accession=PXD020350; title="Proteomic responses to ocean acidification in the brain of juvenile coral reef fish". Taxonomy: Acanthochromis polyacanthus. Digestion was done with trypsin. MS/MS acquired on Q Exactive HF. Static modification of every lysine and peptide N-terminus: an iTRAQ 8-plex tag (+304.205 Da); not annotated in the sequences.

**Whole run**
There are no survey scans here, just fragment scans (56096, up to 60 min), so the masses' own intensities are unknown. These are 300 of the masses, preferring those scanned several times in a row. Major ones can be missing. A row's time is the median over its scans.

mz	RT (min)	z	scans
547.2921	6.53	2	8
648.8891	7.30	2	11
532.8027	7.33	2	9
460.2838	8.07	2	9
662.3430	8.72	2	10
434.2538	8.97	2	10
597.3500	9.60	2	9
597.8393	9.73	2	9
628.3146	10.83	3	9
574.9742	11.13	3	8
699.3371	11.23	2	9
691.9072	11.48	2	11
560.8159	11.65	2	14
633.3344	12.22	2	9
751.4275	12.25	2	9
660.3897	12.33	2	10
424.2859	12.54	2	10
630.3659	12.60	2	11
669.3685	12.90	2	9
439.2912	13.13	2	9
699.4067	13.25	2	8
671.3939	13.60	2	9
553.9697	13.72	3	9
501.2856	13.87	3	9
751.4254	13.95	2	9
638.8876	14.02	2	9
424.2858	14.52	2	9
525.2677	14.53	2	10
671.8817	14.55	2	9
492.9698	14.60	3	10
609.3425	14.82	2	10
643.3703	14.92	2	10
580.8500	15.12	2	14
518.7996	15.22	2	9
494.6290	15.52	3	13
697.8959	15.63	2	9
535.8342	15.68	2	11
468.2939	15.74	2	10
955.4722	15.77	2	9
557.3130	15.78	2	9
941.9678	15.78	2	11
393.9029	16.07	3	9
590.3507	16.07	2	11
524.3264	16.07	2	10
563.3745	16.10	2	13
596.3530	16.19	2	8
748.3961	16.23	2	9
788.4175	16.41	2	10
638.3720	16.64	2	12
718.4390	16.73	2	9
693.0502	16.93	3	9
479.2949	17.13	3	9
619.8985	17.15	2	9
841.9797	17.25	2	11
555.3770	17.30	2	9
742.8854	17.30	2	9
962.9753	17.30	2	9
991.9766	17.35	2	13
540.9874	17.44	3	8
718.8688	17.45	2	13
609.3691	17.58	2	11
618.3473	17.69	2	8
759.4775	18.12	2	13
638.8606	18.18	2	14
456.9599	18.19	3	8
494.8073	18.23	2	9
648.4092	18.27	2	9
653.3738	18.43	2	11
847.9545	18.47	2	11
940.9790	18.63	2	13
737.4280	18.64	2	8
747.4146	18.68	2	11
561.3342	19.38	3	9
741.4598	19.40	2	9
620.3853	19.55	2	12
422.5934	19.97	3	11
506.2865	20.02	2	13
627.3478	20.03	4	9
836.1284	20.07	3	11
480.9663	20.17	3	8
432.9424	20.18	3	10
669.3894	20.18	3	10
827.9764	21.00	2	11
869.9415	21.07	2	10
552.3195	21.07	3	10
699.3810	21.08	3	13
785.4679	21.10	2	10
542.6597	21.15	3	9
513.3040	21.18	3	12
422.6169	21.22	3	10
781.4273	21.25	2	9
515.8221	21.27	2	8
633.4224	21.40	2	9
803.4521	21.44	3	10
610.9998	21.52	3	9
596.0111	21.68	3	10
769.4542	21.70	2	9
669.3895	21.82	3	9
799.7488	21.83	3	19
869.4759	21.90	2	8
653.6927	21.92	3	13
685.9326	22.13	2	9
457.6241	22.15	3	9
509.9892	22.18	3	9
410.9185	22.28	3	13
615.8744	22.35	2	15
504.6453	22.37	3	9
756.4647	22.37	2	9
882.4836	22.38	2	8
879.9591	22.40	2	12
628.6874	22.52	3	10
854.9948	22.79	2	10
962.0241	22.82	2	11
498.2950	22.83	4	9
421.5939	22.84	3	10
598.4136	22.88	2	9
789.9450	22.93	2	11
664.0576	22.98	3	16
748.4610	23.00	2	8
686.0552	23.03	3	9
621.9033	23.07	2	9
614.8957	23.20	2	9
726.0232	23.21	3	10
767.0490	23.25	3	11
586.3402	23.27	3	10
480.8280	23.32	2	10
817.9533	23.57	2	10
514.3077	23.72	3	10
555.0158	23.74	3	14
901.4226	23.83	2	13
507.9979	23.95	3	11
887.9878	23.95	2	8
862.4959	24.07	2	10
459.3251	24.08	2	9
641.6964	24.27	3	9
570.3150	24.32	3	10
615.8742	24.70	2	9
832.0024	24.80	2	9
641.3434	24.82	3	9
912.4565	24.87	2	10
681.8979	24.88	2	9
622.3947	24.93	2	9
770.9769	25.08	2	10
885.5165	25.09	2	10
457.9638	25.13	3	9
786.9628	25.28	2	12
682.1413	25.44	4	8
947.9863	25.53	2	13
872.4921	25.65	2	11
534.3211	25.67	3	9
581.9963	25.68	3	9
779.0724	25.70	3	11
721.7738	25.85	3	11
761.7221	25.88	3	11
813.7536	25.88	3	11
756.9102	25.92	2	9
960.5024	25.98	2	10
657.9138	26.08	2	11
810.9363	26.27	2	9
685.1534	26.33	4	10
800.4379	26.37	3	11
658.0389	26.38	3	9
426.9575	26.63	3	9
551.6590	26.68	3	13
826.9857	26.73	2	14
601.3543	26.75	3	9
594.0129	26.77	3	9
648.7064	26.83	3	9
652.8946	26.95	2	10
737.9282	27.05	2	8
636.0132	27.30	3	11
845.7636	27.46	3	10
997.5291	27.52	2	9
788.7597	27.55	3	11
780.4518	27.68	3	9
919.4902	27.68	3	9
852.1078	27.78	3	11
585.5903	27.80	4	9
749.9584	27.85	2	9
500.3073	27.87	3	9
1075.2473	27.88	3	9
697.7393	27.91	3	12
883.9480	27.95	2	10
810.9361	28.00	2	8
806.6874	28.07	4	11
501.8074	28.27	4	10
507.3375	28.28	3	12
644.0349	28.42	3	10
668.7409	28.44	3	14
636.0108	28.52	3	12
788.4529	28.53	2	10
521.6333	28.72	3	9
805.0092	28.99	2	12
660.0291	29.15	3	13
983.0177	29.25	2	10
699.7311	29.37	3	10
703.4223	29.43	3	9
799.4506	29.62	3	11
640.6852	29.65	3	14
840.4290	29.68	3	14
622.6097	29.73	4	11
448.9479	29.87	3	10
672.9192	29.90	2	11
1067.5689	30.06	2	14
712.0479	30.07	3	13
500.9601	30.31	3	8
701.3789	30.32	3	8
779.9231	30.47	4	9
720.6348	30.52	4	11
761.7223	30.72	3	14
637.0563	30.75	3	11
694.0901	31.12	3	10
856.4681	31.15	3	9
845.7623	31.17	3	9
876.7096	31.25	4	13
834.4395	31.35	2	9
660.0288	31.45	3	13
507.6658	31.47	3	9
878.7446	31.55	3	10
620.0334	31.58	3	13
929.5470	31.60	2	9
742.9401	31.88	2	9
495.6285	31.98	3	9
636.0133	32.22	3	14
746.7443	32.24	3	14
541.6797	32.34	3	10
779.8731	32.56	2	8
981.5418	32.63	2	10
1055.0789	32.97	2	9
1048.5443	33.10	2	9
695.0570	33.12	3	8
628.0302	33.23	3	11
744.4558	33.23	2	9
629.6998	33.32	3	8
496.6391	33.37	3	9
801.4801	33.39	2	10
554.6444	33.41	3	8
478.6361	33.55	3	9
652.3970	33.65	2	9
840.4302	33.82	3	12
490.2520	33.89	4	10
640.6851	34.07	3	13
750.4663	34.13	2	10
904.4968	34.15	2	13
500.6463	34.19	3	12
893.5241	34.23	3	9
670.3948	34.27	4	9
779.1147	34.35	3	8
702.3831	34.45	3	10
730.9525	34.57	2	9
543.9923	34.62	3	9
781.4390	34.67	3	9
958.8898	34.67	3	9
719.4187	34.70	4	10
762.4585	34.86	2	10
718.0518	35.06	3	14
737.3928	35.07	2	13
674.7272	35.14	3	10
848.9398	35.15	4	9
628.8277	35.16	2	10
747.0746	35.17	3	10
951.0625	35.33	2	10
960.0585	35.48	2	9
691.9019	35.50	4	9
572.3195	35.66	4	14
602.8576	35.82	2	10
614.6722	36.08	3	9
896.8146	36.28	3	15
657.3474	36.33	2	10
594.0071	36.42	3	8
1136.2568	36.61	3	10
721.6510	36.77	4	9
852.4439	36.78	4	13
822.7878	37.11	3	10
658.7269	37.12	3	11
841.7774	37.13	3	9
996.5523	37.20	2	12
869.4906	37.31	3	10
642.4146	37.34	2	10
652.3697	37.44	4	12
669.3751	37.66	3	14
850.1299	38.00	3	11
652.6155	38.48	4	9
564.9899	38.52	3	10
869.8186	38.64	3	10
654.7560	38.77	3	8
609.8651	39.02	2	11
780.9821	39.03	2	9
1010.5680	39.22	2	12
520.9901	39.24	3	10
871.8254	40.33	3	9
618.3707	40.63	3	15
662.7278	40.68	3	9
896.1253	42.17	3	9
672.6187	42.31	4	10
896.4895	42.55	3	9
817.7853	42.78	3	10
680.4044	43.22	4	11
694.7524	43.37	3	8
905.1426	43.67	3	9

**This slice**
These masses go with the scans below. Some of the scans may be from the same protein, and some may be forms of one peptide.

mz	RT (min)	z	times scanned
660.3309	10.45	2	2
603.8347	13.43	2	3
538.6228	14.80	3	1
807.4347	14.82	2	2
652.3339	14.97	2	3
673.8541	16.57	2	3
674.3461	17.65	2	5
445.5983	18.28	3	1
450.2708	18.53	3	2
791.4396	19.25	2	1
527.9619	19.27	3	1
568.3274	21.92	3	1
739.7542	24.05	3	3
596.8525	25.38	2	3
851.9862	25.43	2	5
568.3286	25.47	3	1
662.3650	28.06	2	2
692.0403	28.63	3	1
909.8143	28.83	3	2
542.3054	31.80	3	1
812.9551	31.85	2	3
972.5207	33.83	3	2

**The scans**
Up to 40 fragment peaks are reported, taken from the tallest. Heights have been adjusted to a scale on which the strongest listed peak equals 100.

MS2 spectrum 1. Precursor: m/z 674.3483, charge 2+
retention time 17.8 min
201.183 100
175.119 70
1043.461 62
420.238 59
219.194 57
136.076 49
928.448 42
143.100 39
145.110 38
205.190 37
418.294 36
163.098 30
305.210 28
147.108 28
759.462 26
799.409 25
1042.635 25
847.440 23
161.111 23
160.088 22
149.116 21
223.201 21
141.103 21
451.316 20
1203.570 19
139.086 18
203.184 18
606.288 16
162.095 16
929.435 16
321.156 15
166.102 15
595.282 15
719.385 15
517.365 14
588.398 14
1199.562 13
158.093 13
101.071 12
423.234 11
Fragment ions: {"175.119": "y(1) +R", "799.409": "y(6)", "928.448": "y(7) +E", "420.238": "b(1) +D", "719.385": "b(4) +EGL", "847.440": "b(5) +Q", "158.093": "y(1)-NH3", "321.156": "y(2)-NH3", "101.071": "Q immonium", "136.076": "Y immonium", "305.210": "tag ion"}
Leading candidate: DEGLQYYR 0.99

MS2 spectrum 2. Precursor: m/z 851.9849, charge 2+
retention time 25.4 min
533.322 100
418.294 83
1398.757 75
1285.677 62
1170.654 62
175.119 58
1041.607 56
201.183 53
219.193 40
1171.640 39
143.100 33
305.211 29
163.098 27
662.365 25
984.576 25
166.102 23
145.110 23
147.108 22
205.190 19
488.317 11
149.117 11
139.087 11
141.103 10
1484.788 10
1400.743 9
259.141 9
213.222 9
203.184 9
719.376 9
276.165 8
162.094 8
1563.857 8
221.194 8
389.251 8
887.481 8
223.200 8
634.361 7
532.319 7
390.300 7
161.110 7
Fragment ions: {"175.119": "y(1) +R", "276.165": "y(2) +T", "389.251": "y(3) +L", "488.317": "y(4) +V", "984.576": "y(9)", "1041.607": "y(10) +G", "1170.654": "y(11) +E", "1285.677": "y(12) +D", "418.294": "b(1) +L", "533.322": "b(2) +D", "662.365": "b(3) +E", "719.376": "b(4) +G", "887.481": "b(6) +PA", "259.141": "y(2)-NH3", "390.300": "a(1)", "634.361": "a(3)", "305.211": "tag ion"}
Leading candidate: LDEGPATQVVLTR 0.99

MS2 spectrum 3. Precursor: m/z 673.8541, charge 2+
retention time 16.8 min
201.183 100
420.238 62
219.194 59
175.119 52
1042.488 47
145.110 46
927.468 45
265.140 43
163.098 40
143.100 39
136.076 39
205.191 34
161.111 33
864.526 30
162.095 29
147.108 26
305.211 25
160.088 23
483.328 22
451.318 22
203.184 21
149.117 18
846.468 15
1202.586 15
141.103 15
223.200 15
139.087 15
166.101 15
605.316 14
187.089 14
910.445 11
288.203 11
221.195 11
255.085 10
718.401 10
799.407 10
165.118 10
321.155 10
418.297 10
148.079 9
Fragment ions: {"175.119": "y(1) +R", "799.407": "y(6)", "927.468": "y(7) +Q", "420.238": "b(1) +D", "605.316": "b(3) +QG", "718.401": "b(4) +L", "846.468": "b(5) +Q", "321.155": "y(2)-NH3", "910.445": "y(7)-NH3", "136.076": "Y immonium", "305.211": "tag ion"}
Leading candidate: DQGLQYYR 0.99

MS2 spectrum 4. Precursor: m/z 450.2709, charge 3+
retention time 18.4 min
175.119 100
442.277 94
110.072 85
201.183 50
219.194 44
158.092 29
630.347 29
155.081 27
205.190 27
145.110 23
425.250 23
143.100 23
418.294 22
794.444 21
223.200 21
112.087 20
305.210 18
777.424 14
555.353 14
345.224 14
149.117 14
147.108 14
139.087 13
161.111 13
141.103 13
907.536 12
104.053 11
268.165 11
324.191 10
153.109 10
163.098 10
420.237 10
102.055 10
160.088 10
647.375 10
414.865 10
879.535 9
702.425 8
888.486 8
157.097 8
Fragment ions: {"175.119": "y(1) +R", "345.224": "y(3) +GL", "442.277": "y(4) +P", "555.353": "y(5) +I", "702.425": "y(6) +F", "888.486": "y(8) +GE", "647.375": "b(3) +RGE", "324.191": "b(3)^2", "794.444": "b(4) +F", "907.536": "b(5) +I", "158.092": "y(1)-NH3", "425.250": "y(4)-NH3", "630.347": "b(3)-NH3", "777.424": "b(4)-NH3", "879.535": "a(5)", "155.081": "int. PG", "268.165": "int. IPG", "102.055": "E immonium", "112.087": "R-NH3 immonium", "305.210": "tag ion"}
Leading candidate: RGEFIPGLR 0.99

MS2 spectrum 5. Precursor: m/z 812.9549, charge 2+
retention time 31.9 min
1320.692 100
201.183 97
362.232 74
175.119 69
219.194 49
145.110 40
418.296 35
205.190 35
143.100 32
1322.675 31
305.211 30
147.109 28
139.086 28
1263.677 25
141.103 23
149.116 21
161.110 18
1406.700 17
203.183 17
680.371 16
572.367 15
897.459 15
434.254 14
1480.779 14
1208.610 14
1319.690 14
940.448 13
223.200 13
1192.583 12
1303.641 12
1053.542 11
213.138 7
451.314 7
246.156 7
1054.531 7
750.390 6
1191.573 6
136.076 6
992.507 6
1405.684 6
Fragment ions: {"175.119": "y(1) +R", "680.371": "y(5)", "940.448": "y(7) +ME", "1053.542": "y(8) +I", "1263.677": "y(10) +PI", "362.232": "b(1) +G", "572.367": "b(3) +PI", "136.076": "Y immonium", "305.211": "tag ion"}
Leading candidate: GPIIMELQTYR 0.50; or GPILMELQTYR 0.50

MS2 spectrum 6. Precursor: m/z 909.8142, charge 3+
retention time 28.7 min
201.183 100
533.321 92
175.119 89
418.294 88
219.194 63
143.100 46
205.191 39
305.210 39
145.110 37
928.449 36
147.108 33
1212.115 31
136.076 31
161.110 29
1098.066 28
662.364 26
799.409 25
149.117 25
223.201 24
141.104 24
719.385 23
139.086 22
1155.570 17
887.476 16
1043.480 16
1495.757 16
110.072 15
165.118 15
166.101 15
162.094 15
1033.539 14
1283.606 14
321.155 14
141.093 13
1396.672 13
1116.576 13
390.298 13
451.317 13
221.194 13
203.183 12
Against scan 2, this peptide measures about 1024.47 Da heavier. The peaks in common include scan 2's b(1), b(2), b(3), b(4), b(6) and y(1).
Fragment ions: {"175.119": "y(1) +R", "799.409": "y(6)", "928.449": "y(7) +E", "1043.480": "y(8) +D", "1033.539": "y(18)^2", "1098.066": "y(19)^2 +E", "1155.570": "y(20)^2 +D", "418.294": "b(1) +L", "533.321": "b(2) +D", "662.364": "b(3) +E", "719.385": "b(4) +G", "887.476": "b(6) +PA", "1116.576": "b(8) +TQ", "321.155": "y(2)-NH3", "1283.606": "y(10)-NH3", "1396.672": "y(11)-NH3", "1495.757": "y(12)-NH3", "390.298": "a(1)", "136.076": "Y immonium", "305.210": "tag ion"}
Leading candidate: LDEGPATQVVLTRDEGLQYYR 0.99

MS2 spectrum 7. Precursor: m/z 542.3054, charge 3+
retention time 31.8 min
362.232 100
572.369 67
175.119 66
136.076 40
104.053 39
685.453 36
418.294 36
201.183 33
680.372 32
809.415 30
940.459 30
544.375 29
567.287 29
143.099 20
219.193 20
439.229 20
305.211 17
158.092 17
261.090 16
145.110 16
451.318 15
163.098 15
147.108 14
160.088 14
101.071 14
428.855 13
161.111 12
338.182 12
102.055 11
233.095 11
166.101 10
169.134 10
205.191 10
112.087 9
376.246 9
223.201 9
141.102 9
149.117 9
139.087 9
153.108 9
Fragment ions: {"175.119": "y(1) +R", "338.182": "y(2) +Y", "439.229": "y(3) +T", "567.287": "y(4) +Q", "680.372": "y(5) +L", "809.415": "y(6) +E", "940.459": "y(7) +M", "362.232": "b(1) +G", "572.369": "b(3) +PI", "685.453": "b(4) +I", "158.092": "y(1)-NH3", "544.375": "a(3)", "233.095": "int. ME-CO", "261.090": "int. ME", "101.071": "Q immonium", "102.055": "E immonium", "104.053": "M immonium", "112.087": "R-NH3 immonium", "136.076": "Y immonium", "305.211": "tag ion"}
Leading candidate: GPIIMELQTYR 0.50; or GPILMELQTYR 0.50

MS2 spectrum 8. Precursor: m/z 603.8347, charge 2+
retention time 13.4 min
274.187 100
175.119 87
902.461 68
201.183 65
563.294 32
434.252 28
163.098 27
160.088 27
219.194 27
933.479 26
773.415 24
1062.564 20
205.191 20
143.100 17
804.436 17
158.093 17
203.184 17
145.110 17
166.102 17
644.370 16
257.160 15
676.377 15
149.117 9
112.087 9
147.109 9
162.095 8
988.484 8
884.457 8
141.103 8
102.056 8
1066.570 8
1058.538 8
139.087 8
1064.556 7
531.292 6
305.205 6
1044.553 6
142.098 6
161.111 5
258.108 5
Fragment ions: {"175.119": "y(1) +R", "274.187": "y(2) +V", "531.292": "y(4) +QE", "644.370": "y(5) +I", "773.415": "y(6) +E", "434.252": "b(1) +E", "563.294": "b(2) +E", "676.377": "b(3) +I", "804.436": "b(4) +Q", "933.479": "b(5) +E", "158.093": "y(1)-NH3", "257.160": "y(2)-NH3", "258.108": "int. QE", "102.056": "E immonium", "112.087": "R-NH3 immonium"}
Leading candidate: EEIQEVR 0.99

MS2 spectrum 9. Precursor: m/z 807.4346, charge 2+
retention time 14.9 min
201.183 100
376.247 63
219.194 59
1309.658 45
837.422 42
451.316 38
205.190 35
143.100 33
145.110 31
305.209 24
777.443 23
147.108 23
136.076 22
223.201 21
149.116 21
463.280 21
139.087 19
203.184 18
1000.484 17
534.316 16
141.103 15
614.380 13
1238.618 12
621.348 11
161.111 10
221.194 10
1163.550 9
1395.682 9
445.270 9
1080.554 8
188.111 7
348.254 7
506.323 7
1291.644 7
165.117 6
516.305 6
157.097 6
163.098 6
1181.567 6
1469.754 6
Fragment ions: {"451.316": "y(1) +K", "614.380": "y(2) +Y", "777.443": "y(3) +Y", "1080.554": "y(6) +STD", "1238.618": "y(8) +SA", "376.247": "b(1) +A", "463.280": "b(2) +S", "534.316": "b(3) +A", "621.348": "b(4) +S", "837.422": "b(6) +TD", "1000.484": "b(7) +Y", "1163.550": "b(8) +Y", "445.270": "b(2)-H2O", "516.305": "b(3)-H2O", "348.254": "a(1)", "506.323": "a(3)", "136.076": "Y immonium", "305.209": "tag ion"}
Leading candidate: ASASTDYYK 0.99

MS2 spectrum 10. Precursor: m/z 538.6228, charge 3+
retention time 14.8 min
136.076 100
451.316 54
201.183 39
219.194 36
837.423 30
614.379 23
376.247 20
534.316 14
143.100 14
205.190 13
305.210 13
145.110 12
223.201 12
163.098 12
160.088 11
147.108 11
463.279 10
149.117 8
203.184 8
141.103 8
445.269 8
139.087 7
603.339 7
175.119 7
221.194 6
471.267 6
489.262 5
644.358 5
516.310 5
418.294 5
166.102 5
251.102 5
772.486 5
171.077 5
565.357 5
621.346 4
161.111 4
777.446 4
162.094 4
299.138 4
The same neutral mass as scan 9, at another charge and at about the same time. Recurring here: scan 9's b(1), b(2), b(3), b(4), b(6), y(1), y(2) and y(3).
Fragment ions: {"451.316": "y(1) +K", "614.379": "y(2) +Y", "777.446": "y(3) +Y", "376.247": "b(1) +A", "463.279": "b(2) +S", "534.316": "b(3) +A", "621.346": "b(4) +S", "837.423": "b(6) +TD", "445.269": "b(2)-H2O", "516.310": "b(3)-H2O", "603.339": "b(4)-H2O", "136.076": "Y immonium", "305.210": "tag ion"}
Leading candidate: ASASTDYYK 0.99

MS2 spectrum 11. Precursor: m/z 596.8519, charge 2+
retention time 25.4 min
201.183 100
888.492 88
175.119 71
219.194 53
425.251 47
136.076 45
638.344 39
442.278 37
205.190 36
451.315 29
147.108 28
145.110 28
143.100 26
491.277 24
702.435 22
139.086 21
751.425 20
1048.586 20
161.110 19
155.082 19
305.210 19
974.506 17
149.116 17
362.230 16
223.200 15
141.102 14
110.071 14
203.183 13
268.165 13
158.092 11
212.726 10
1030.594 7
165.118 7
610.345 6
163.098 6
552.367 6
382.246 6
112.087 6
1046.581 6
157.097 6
Against scan 4, the neutral mass is about 156.10 Da lighter. The peaks in common include scan 4's y(1), y(4) and y(6). Shifted by that mass: scan 4's b(3) to 491.277 (b(2) here), b(4) to 638.344 (b(3) here), b(5) to 751.425 (b(4) here).
Fragment ions: {"175.119": "y(1) +R", "442.278": "y(4) +PGL", "702.435": "y(6) +FI", "362.230": "b(1) +G", "491.277": "b(2) +E", "638.344": "b(3) +F", "751.425": "b(4) +I", "158.092": "y(1)-NH3", "425.251": "y(4)-NH3", "610.345": "a(3)", "268.165": "int. IPG", "112.087": "R-NH3 immonium", "305.210": "tag ion"}
Leading candidate: GEFIPGLR 0.99

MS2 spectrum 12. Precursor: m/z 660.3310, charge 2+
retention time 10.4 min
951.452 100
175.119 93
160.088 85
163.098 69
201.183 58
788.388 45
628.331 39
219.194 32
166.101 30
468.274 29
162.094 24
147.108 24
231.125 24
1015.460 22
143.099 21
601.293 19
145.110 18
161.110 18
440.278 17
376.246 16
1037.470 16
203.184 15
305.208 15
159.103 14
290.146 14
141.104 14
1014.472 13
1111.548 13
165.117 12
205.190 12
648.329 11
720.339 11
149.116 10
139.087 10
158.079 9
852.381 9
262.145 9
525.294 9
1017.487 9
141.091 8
Fragment ions: {"175.119": "y(1) +R", "648.329": "y(6)", "852.381": "y(8) +GM(ox)", "468.274": "b(1) +Y", "525.294": "b(2) +G", "788.388": "y(8)-CH4SO", "440.278": "a(1)", "628.331": "precursor-CH4SO^2", "305.208": "tag ion"}
Leading candidate: YGM(ox)GTSVER 0.99

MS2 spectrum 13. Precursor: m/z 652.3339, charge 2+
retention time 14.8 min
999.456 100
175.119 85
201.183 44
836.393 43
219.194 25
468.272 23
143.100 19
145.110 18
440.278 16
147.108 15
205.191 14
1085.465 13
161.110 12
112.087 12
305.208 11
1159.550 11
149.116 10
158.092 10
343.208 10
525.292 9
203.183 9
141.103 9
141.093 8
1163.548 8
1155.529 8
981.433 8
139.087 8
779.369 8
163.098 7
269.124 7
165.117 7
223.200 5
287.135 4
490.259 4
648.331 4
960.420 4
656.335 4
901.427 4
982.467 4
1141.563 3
Compared with scan 12, this peptide measures about 15.99 Da lighter. The peaks in common include that scan's b(1), b(2), y(1) and y(6). Shifted by that mass: scan 12's y(8) to 836.393.
Fragment ions: {"175.119": "y(1) +R", "490.259": "y(4) +SVE", "648.331": "y(6) +GT", "779.369": "y(7) +M", "836.393": "y(8) +G", "468.272": "b(1) +Y", "525.292": "b(2) +G", "656.335": "b(3) +M", "901.427": "b(6) +GTS", "158.092": "y(1)-NH3", "287.135": "y(2)-NH3", "440.278": "a(1)", "112.087": "R-NH3 immonium"}
Leading candidate: YGMGTSVER 0.99

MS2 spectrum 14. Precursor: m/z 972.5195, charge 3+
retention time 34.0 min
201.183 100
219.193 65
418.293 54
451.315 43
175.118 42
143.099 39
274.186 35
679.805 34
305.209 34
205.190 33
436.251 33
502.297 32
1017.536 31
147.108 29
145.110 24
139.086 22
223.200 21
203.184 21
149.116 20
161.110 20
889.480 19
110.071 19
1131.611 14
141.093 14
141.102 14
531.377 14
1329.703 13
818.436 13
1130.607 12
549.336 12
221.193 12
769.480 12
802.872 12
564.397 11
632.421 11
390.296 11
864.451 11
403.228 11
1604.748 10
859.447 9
Fragment ions: {"175.118": "y(1) +R", "274.186": "y(2) +V", "403.228": "y(3) +E", "502.297": "y(4) +V", "859.447": "y(7) +EID", "436.251": "b(1) +M", "549.336": "b(2) +L", "864.451": "b(5) +SNN", "1017.536": "y(15)-NH3^2", "305.209": "tag ion"}
Leading candidate: MLSNNMASVEELKEIDVEVR isolated at M+1 0.90

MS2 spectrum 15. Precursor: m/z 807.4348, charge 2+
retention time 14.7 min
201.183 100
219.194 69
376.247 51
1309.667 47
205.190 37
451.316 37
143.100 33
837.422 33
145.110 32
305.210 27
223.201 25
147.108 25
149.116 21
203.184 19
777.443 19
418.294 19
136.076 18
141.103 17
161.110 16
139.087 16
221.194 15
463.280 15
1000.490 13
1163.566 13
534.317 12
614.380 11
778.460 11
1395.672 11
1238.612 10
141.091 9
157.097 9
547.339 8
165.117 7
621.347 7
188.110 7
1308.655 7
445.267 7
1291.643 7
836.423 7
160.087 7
The same precursor as scan 9 and at about the same time. Recurring here: scan 9's b(3), b(4), b(6), b(7), y(1), y(2), y(3) and y(8).
Fragment ions: {"451.316": "y(1) +K", "614.380": "y(2) +Y", "777.443": "y(3) +Y", "1238.612": "y(8)", "376.247": "b(1) +A", "463.280": "b(2) +S", "534.317": "b(3) +A", "621.347": "b(4) +S", "837.422": "b(6) +TD", "1000.490": "b(7) +Y", "445.267": "b(2)-H2O", "136.076": "Y immonium", "305.210": "tag ion"}
Leading candidate: ASASTDYYK 0.99

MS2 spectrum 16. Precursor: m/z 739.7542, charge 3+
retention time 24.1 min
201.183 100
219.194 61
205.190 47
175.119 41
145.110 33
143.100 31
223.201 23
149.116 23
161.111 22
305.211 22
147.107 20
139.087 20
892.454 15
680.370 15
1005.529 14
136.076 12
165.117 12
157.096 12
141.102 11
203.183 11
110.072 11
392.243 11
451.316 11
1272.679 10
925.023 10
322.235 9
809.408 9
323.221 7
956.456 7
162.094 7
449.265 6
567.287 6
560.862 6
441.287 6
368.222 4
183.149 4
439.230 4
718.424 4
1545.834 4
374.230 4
Fragment ions: {"175.119": "y(1) +R", "439.230": "y(3) +TY", "567.287": "y(4) +Q", "680.370": "y(5) +L", "809.408": "y(6) +E", "956.456": "y(7) +M(ox)", "392.243": "b(1) +S", "449.265": "b(2) +G", "441.287": "b(3)^2 +K", "892.454": "y(7)-CH4SO", "1005.529": "y(8)-CH4SO", "718.424": "precursor-CH4SO^3", "136.076": "Y immonium", "305.211": "tag ion"}
Leading candidate: SGKGPIIM(ox)ELQTYR 0.50; or SGKGPILM(ox)ELQTYR 0.50

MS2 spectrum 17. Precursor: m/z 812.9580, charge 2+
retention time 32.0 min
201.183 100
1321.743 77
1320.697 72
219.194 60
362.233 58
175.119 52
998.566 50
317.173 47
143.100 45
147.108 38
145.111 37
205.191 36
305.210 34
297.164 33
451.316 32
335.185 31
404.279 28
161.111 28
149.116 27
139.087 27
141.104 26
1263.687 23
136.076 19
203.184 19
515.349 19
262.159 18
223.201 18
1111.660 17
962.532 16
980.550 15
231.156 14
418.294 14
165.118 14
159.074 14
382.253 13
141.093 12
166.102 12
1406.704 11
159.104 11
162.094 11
Fragment ions: {"175.119": "y(1) +R", "1263.687": "y(10)", "362.233": "b(1) +G", "136.076": "Y immonium", "305.210": "tag ion"}
Leading candidate: GPIIMELQTYR 0.30; or GPILMELQTYR 0.30; or anything else 0.40

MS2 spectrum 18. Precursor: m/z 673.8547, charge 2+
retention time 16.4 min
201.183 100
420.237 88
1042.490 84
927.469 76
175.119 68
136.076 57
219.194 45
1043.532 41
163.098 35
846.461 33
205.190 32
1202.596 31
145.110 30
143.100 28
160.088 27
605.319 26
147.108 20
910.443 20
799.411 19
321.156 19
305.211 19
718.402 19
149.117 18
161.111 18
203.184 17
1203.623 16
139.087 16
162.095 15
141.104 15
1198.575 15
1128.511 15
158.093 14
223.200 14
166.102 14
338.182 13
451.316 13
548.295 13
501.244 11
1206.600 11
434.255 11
Same precursor as scan 3 and at about the same time. Shared peaks include scan 3's b(1), b(3), b(4), b(5), y(1), y(6) and y(7).
Fragment ions: {"175.119": "y(1) +R", "338.182": "y(2) +Y", "501.244": "y(3) +Y", "799.411": "y(6) +GLQ", "927.469": "y(7) +Q", "420.237": "b(1) +D", "548.295": "b(2) +Q", "605.319": "b(3) +G", "718.402": "b(4) +L", "846.461": "b(5) +Q", "158.093": "y(1)-NH3", "321.156": "y(2)-NH3", "910.443": "y(7)-NH3", "136.076": "Y immonium", "305.211": "tag ion"}
Leading candidate: DQGLQYYR 0.99

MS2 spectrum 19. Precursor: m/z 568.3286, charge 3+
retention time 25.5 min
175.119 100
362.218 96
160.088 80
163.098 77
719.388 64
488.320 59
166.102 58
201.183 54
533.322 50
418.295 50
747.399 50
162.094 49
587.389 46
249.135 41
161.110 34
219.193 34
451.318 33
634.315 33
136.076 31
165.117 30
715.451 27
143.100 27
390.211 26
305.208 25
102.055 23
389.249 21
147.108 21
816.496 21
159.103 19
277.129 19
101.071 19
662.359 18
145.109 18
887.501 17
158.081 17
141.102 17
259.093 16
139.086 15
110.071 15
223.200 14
The same neutral mass as scan 2, in a different charge state and at about the same time. Recurring here: that scan's b(1), b(2), b(3), b(4), y(1), y(3) and y(4).
Fragment ions: {"175.119": "y(1) +R", "389.249": "y(3) +LT", "488.320": "y(4) +V", "587.389": "y(5) +V", "715.451": "y(6) +Q", "816.496": "y(7) +T", "418.295": "b(1) +L", "533.322": "b(2) +D", "662.359": "b(3) +E", "719.388": "b(4) +G", "101.071": "Q immonium", "102.055": "E immonium"}
Leading candidate: LDEGPATQVVLTR 0.99

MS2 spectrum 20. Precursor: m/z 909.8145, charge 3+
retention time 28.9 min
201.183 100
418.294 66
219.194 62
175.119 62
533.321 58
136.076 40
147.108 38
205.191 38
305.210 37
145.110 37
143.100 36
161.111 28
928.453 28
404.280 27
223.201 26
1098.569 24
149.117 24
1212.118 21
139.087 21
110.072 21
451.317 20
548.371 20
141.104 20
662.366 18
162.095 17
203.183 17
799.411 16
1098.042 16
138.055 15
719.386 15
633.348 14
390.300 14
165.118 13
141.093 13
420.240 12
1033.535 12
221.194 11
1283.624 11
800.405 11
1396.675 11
Same precursor as scan 6 and at about the same time. Recurring here: scan 6's b(2), b(3), b(4), y(1), y(6), y(7), y(18)^2 and y(19)^2.
Fragment ions: {"175.119": "y(1) +R", "799.411": "y(6)", "928.453": "y(7) +E", "1033.535": "y(18)^2", "1098.042": "y(19)^2 +E", "418.294": "b(1) +L", "533.321": "b(2) +D", "662.366": "b(3) +E", "719.386": "b(4) +G", "1396.675": "y(11)-NH3", "1098.569": "b(8)-H2O", "390.300": "a(1)", "136.076": "Y immonium", "305.210": "tag ion"}
Leading candidate: LDEGPATQVVLTRDEGLQYYR 0.90

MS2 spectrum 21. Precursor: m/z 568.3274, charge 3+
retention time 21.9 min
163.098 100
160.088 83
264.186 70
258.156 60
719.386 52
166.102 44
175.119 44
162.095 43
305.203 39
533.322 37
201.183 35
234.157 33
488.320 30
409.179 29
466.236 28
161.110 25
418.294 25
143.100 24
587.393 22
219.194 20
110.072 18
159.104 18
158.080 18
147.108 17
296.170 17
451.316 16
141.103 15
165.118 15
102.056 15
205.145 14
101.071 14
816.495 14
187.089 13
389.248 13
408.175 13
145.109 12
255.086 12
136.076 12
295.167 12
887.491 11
The same precursor as scan 19, but 4 min earlier. Recurring here: that scan's b(1), b(2), b(4), y(1), y(3), y(4), y(5) and y(7).
Fragment ions: {"175.119": "y(1) +R", "389.248": "y(3) +LT", "488.320": "y(4) +V", "587.393": "y(5) +V", "816.495": "y(7) +TQ", "418.294": "b(1) +L", "533.322": "b(2) +D", "719.386": "b(4) +EG", "887.491": "b(6) +PA", "258.156": "y(2)-H2O", "101.071": "Q immonium", "102.056": "E immonium"}
Leading candidate: LDEGPATQVVLTR 0.99

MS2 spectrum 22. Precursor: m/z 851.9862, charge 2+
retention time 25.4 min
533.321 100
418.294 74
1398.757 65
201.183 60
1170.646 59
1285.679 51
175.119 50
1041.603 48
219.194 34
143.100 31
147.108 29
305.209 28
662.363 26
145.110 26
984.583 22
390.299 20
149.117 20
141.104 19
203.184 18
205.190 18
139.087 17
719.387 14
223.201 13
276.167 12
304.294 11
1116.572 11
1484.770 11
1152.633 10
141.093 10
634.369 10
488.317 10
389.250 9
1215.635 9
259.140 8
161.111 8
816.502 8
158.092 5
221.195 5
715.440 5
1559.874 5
The same neutral mass as scan 21, at another charge, but 4 min later. The peaks in common include that scan's b(1), b(2), b(4), y(1), y(3), y(4) and y(7).
Fragment ions: {"175.119": "y(1) +R", "276.167": "y(2) +T", "389.250": "y(3) +L", "488.317": "y(4) +V", "715.440": "y(6) +QV", "816.502": "y(7) +T", "984.583": "y(9) +PA", "1041.603": "y(10) +G", "1170.646": "y(11) +E", "1285.679": "y(12) +D", "418.294": "b(1) +L", "533.321": "b(2) +D", "662.363": "b(3) +E", "719.387": "b(4) +G", "1116.572": "b(8)", "1215.635": "b(9) +V", "158.092": "y(1)-NH3", "259.140": "y(2)-NH3", "1152.633": "y(11)-H2O", "390.299": "a(1)", "634.369": "a(3)", "305.209": "tag ion"}
Leading candidate: LDEGPATQVVLTR 0.99

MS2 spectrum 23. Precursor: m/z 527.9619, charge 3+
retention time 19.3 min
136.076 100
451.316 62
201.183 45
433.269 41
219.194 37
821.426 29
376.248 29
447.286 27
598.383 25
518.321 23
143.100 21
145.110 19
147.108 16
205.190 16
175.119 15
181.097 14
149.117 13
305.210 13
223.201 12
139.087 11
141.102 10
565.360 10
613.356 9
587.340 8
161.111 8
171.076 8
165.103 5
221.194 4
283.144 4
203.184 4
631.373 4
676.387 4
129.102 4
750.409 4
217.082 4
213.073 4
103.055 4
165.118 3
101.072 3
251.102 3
Fragment ions: {"451.316": "y(1) +K", "598.383": "y(2) +F", "376.248": "b(1) +A", "447.286": "b(2) +A", "518.321": "b(3) +A", "821.426": "b(6) +STD", "587.340": "b(4)-H2O", "217.082": "int. TD", "136.076": "Y immonium", "305.210": "tag ion"}
Leading candidate: AAASTDYFK 0.99

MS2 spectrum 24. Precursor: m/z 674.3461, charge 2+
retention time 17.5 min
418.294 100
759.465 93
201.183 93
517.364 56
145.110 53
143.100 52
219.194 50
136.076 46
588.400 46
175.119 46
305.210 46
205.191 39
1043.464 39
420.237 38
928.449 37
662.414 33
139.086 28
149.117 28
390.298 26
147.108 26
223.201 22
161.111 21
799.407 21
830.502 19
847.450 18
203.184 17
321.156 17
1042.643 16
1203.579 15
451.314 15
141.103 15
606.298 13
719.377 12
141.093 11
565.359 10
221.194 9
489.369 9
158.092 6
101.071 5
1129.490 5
Same precursor as scan 1 and at about the same time. Recurring here: scan 1's b(1), b(4), b(5), y(1), y(6) and y(7).
Fragment ions: {"175.119": "y(1) +R", "799.407": "y(6)", "928.449": "y(7) +E", "420.237": "b(1) +D", "606.298": "b(3) +EG", "719.377": "b(4) +L", "847.450": "b(5) +Q", "158.092": "y(1)-NH3", "321.156": "y(2)-NH3", "101.071": "Q immonium", "136.076": "Y immonium", "305.210": "tag ion"}
Leading candidate: DEGLQYYR 0.99
Likely interfering peptide: IVAPPGGK, charge 2, m/z 673.93; its peaks: y(1) 451.314, b(2) 517.364, y(3) 565.359, b(3) 588.400, y(4) 662.414, y(5) 759.465, y(6) 830.502

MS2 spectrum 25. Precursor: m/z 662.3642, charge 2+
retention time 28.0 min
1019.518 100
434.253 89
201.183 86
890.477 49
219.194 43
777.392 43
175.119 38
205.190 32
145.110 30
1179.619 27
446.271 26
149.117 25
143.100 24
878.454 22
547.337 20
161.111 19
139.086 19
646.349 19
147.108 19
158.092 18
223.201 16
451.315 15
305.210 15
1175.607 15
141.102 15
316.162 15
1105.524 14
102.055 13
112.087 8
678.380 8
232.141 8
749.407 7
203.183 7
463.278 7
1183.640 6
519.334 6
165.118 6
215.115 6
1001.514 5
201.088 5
Fragment ions: {"175.119": "y(1) +R", "232.141": "y(2) +G", "446.271": "y(4) +LT", "646.349": "y(6) +AE", "777.392": "y(7) +M", "890.477": "y(8) +I", "434.253": "b(1) +E", "547.337": "b(2) +I", "678.380": "b(3) +M", "749.407": "b(4) +A", "878.454": "b(5) +E", "158.092": "y(1)-NH3", "215.115": "y(2)-NH3", "316.162": "y(3)-NH3", "102.055": "E immonium", "112.087": "R-NH3 immonium", "305.210": "tag ion"}
Leading candidate: EIMAELTGR 0.99

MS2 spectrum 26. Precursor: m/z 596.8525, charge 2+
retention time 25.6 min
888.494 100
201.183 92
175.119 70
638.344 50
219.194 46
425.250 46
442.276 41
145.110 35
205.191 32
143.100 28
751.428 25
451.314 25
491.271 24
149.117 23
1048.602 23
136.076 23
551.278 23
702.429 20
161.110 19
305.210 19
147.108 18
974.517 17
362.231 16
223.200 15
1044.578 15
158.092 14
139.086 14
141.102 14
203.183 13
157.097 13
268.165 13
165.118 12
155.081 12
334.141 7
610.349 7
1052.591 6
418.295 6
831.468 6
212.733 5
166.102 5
Same precursor as scan 11 and at about the same time. Shared peaks include that scan's b(1), b(2), b(3), b(4), y(1), y(4) and y(6).
Fragment ions: {"175.119": "y(1) +R", "442.276": "y(4) +PGL", "702.429": "y(6) +FI", "831.468": "y(7) +E", "362.231": "b(1) +G", "491.271": "b(2) +E", "638.344": "b(3) +F", "751.428": "b(4) +I", "158.092": "y(1)-NH3", "425.250": "y(4)-NH3", "610.349": "a(3)", "268.165": "int. IPG", "305.210": "tag ion"}
Leading candidate: GEFIPGLR 0.99

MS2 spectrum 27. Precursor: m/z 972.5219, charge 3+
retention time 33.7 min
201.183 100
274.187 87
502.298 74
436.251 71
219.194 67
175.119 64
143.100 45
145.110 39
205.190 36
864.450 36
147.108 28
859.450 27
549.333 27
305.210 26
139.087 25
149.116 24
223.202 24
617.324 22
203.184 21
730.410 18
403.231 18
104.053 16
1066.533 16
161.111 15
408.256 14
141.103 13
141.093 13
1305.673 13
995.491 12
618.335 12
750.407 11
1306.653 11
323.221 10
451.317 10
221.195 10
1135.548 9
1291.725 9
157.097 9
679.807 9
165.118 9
Fragment ions: {"175.119": "y(1) +R", "274.187": "y(2) +V", "403.231": "y(3) +E", "502.298": "y(4) +V", "617.324": "y(5) +D", "730.410": "y(6) +I", "859.450": "y(7) +E", "436.251": "b(1) +M", "549.333": "b(2) +L", "750.407": "b(4) +SN", "864.450": "b(5) +N", "995.491": "b(6) +M", "1066.533": "b(7) +A", "1135.548": "b(8)-H2O", "408.256": "a(1)", "104.053": "M immonium", "305.210": "tag ion"}
Leading candidate: MLSNNMASVEELKEIDVEVR isolated at M+1 0.99

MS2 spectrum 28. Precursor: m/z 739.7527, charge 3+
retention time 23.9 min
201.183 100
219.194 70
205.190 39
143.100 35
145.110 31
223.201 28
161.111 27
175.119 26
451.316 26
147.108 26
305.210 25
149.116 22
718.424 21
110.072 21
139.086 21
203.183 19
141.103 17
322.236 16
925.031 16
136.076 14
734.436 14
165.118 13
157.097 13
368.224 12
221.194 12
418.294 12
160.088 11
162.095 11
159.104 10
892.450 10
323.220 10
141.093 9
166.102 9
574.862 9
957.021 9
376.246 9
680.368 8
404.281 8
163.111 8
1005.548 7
Fragment ions: {"175.119": "y(1) +R", "680.368": "y(5)", "574.862": "b(6)^2", "892.450": "y(7)-CH4SO", "718.424": "precursor-CH4SO^3", "136.076": "Y immonium", "305.210": "tag ion"}
Leading candidate: SGKGPIIM(ox)ELQTYR 0.30; or SGKGPILM(ox)ELQTYR 0.30; or anything else 0.40

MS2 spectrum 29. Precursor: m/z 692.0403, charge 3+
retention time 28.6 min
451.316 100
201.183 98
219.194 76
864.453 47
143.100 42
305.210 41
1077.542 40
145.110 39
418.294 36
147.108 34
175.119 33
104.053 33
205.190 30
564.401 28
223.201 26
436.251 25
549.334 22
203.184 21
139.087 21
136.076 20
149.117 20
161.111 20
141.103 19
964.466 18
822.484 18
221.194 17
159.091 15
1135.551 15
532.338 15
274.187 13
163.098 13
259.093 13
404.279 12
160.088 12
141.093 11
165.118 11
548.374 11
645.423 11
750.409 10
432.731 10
Fragment ions: {"451.316": "y(1) +K", "564.401": "y(2) +L", "822.484": "y(4) +EE", "436.251": "b(1) +M", "549.334": "b(2) +L", "750.409": "b(4) +SN", "864.453": "b(5) +N", "274.187": "y(2)-NH3^2", "1135.551": "b(8)-H2O", "104.053": "M immonium", "305.210": "tag ion"}
Leading candidate: MLSNNMASVEELK 0.99

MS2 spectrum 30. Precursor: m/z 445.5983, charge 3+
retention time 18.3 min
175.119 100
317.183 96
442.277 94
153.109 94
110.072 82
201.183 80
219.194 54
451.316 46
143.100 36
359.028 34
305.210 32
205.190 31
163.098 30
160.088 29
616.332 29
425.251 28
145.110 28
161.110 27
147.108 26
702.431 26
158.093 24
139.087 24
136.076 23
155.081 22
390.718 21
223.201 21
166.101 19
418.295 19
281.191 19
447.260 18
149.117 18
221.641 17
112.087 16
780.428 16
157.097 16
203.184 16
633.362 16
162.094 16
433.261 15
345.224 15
Fragment ions: {"175.119": "y(1) +R", "345.224": "y(3) +GI", "442.277": "y(4) +P", "221.641": "y(4)^2", "702.431": "y(6) +FI", "633.362": "b(3) +RGD", "317.183": "b(3)^2", "780.428": "b(4) +F", "390.718": "b(4)^2", "447.260": "b(5)^2 +I", "158.093": "y(1)-NH3", "425.251": "y(4)-NH3", "616.332": "b(3)-NH3", "112.087": "R-NH3 immonium", "305.210": "tag ion"}
Leading candidate: RGDFIPGIR 0.99

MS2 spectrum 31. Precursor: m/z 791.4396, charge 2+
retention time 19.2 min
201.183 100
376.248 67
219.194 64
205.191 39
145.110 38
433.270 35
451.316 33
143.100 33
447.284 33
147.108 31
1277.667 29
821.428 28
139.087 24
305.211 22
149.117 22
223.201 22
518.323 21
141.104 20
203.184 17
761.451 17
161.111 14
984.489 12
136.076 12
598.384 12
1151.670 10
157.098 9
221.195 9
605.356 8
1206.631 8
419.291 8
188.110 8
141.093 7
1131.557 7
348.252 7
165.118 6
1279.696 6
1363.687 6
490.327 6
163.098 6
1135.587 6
The same neutral mass as scan 23, at another charge and at about the same time. Shared peaks include that scan's b(1), b(2), b(3), b(6), y(1) and y(2).
Fragment ions: {"451.316": "y(1) +K", "598.384": "y(2) +F", "761.451": "y(3) +Y", "1135.587": "y(7)", "1206.631": "y(8) +A", "376.248": "b(1) +A", "447.284": "b(2) +A", "518.323": "b(3) +A", "605.356": "b(4) +S", "821.428": "b(6) +TD", "984.489": "b(7) +Y", "1131.557": "b(8) +F", "348.252": "a(1)", "419.291": "a(2)", "490.327": "a(3)", "136.076": "Y immonium", "305.211": "tag ion"}
Leading candidate: AAASTDYFK 0.99

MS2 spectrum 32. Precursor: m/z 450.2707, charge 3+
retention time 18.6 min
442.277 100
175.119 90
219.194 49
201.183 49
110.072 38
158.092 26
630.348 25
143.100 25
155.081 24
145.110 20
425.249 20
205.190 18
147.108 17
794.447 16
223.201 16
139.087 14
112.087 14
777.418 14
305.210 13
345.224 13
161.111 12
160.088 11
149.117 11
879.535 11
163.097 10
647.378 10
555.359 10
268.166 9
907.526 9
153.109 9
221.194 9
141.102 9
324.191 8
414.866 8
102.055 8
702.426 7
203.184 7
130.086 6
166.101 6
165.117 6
The same precursor as scan 4 and at about the same time. Recurring here: that scan's b(3)^2, b(4), b(5), y(1), y(3), y(4), y(5) and y(6).
Fragment ions: {"175.119": "y(1) +R", "345.224": "y(3) +GL", "442.277": "y(4) +P", "555.359": "y(5) +I", "702.426": "y(6) +F", "647.378": "b(3) +RGE", "324.191": "b(3)^2", "794.447": "b(4) +F", "907.526": "b(5) +I", "158.092": "y(1)-NH3", "425.249": "y(4)-NH3", "630.348": "b(3)-NH3", "777.418": "b(4)-NH3", "879.535": "a(5)", "155.081": "int. PG", "268.166": "int. IPG", "102.055": "E immonium", "112.087": "R-NH3 immonium", "305.210": "tag ion"}
Leading candidate: RGEFIPGLR 0.99

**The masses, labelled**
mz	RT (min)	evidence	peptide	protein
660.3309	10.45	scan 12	YGM(ox)GTSVER	Pyruvate dehydrogenase E1 component subunit alpha (A0A3Q1G3Y7)
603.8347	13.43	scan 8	EEIQEVR	Pyruvate dehydrogenase E1 component subunit alpha (A0A3Q1G3Y7)
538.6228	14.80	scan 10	ASASTDYYK	a variant or close relative of Pyruvate dehydrogenase E1 component subunit alpha (A0A3Q1G3Y7)
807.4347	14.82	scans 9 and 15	ASASTDYYK	a variant or close relative of Pyruvate dehydrogenase E1 component subunit alpha (A0A3Q1G3Y7)
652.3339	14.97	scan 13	YGMGTSVER	Pyruvate dehydrogenase E1 component subunit alpha (A0A3Q1G3Y7)
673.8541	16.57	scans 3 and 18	DQGLQYYR	a variant or close relative of Pyruvate dehydrogenase E1 component subunit alpha (A0A3Q1G3Y7)
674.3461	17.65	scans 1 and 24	DEGLQYYR	Pyruvate dehydrogenase E1 component subunit alpha (A0A3Q1G3Y7)
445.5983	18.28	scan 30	RGDFIPGIR	a variant or close relative of Pyruvate dehydrogenase E1 component subunit alpha (A0A3Q1G3Y7)
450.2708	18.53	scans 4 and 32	RGEFIPGLR	Pyruvate dehydrogenase E1 component subunit alpha (A0A3Q1G3Y7)
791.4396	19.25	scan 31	AAASTDYFK	Pyruvate dehydrogenase E1 component subunit alpha (A0A3Q1G3Y7)
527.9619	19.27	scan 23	AAASTDYFK	Pyruvate dehydrogenase E1 component subunit alpha (A0A3Q1G3Y7)
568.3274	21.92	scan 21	LDEGPATQVVLTR	Pyruvate dehydrogenase E1 component subunit alpha (A0A3Q1G3Y7)
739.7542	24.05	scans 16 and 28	SGKGPIIM(ox)ELQTYR (I or L uncertain)	Pyruvate dehydrogenase E1 component subunit alpha (A0A3Q1G3Y7)
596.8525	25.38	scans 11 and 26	GEFIPGLR	Pyruvate dehydrogenase E1 component subunit alpha (A0A3Q1G3Y7)
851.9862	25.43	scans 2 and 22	LDEGPATQVVLTR	Pyruvate dehydrogenase E1 component subunit alpha (A0A3Q1G3Y7)
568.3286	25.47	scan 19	LDEGPATQVVLTR	Pyruvate dehydrogenase E1 component subunit alpha (A0A3Q1G3Y7)
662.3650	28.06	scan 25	EIMAELTGR	Pyruvate dehydrogenase E1 component subunit alpha (A0A3Q1G3Y7)
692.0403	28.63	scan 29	MLSNNMASVEELK	Pyruvate dehydrogenase E1 component subunit alpha (A0A3Q1G3Y7)
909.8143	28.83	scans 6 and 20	LDEGPATQVVLTRDEGLQYYR	Pyruvate dehydrogenase E1 component subunit alpha (A0A3Q1G3Y7)
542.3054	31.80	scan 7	GPIIMELQTYR (I or L uncertain)	Pyruvate dehydrogenase E1 component subunit alpha (A0A3Q1G3Y7)
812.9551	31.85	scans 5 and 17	GPIIMELQTYR (I or L uncertain)	Pyruvate dehydrogenase E1 component subunit alpha (A0A3Q1G3Y7)
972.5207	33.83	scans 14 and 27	MLSNNMASVEELKEIDVEVR isolated at M+1	Pyruvate dehydrogenase E1 component subunit alpha (A0A3Q1G3Y7)

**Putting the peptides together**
- Scans 1, 2, 3, 4, 5, 6, 7, 8, 9, 10, 11, 12, 13, 14, 15, 16, 18, 19, 20, 21, 22, 23, 24, 25, 26, 27, 29, 30, 31 and 32: 16 peptides of Pyruvate dehydrogenase E1 component subunit alpha (A0A3Q1G3Y7) or of its close relatives. Scans 17 and 28 may belong here too.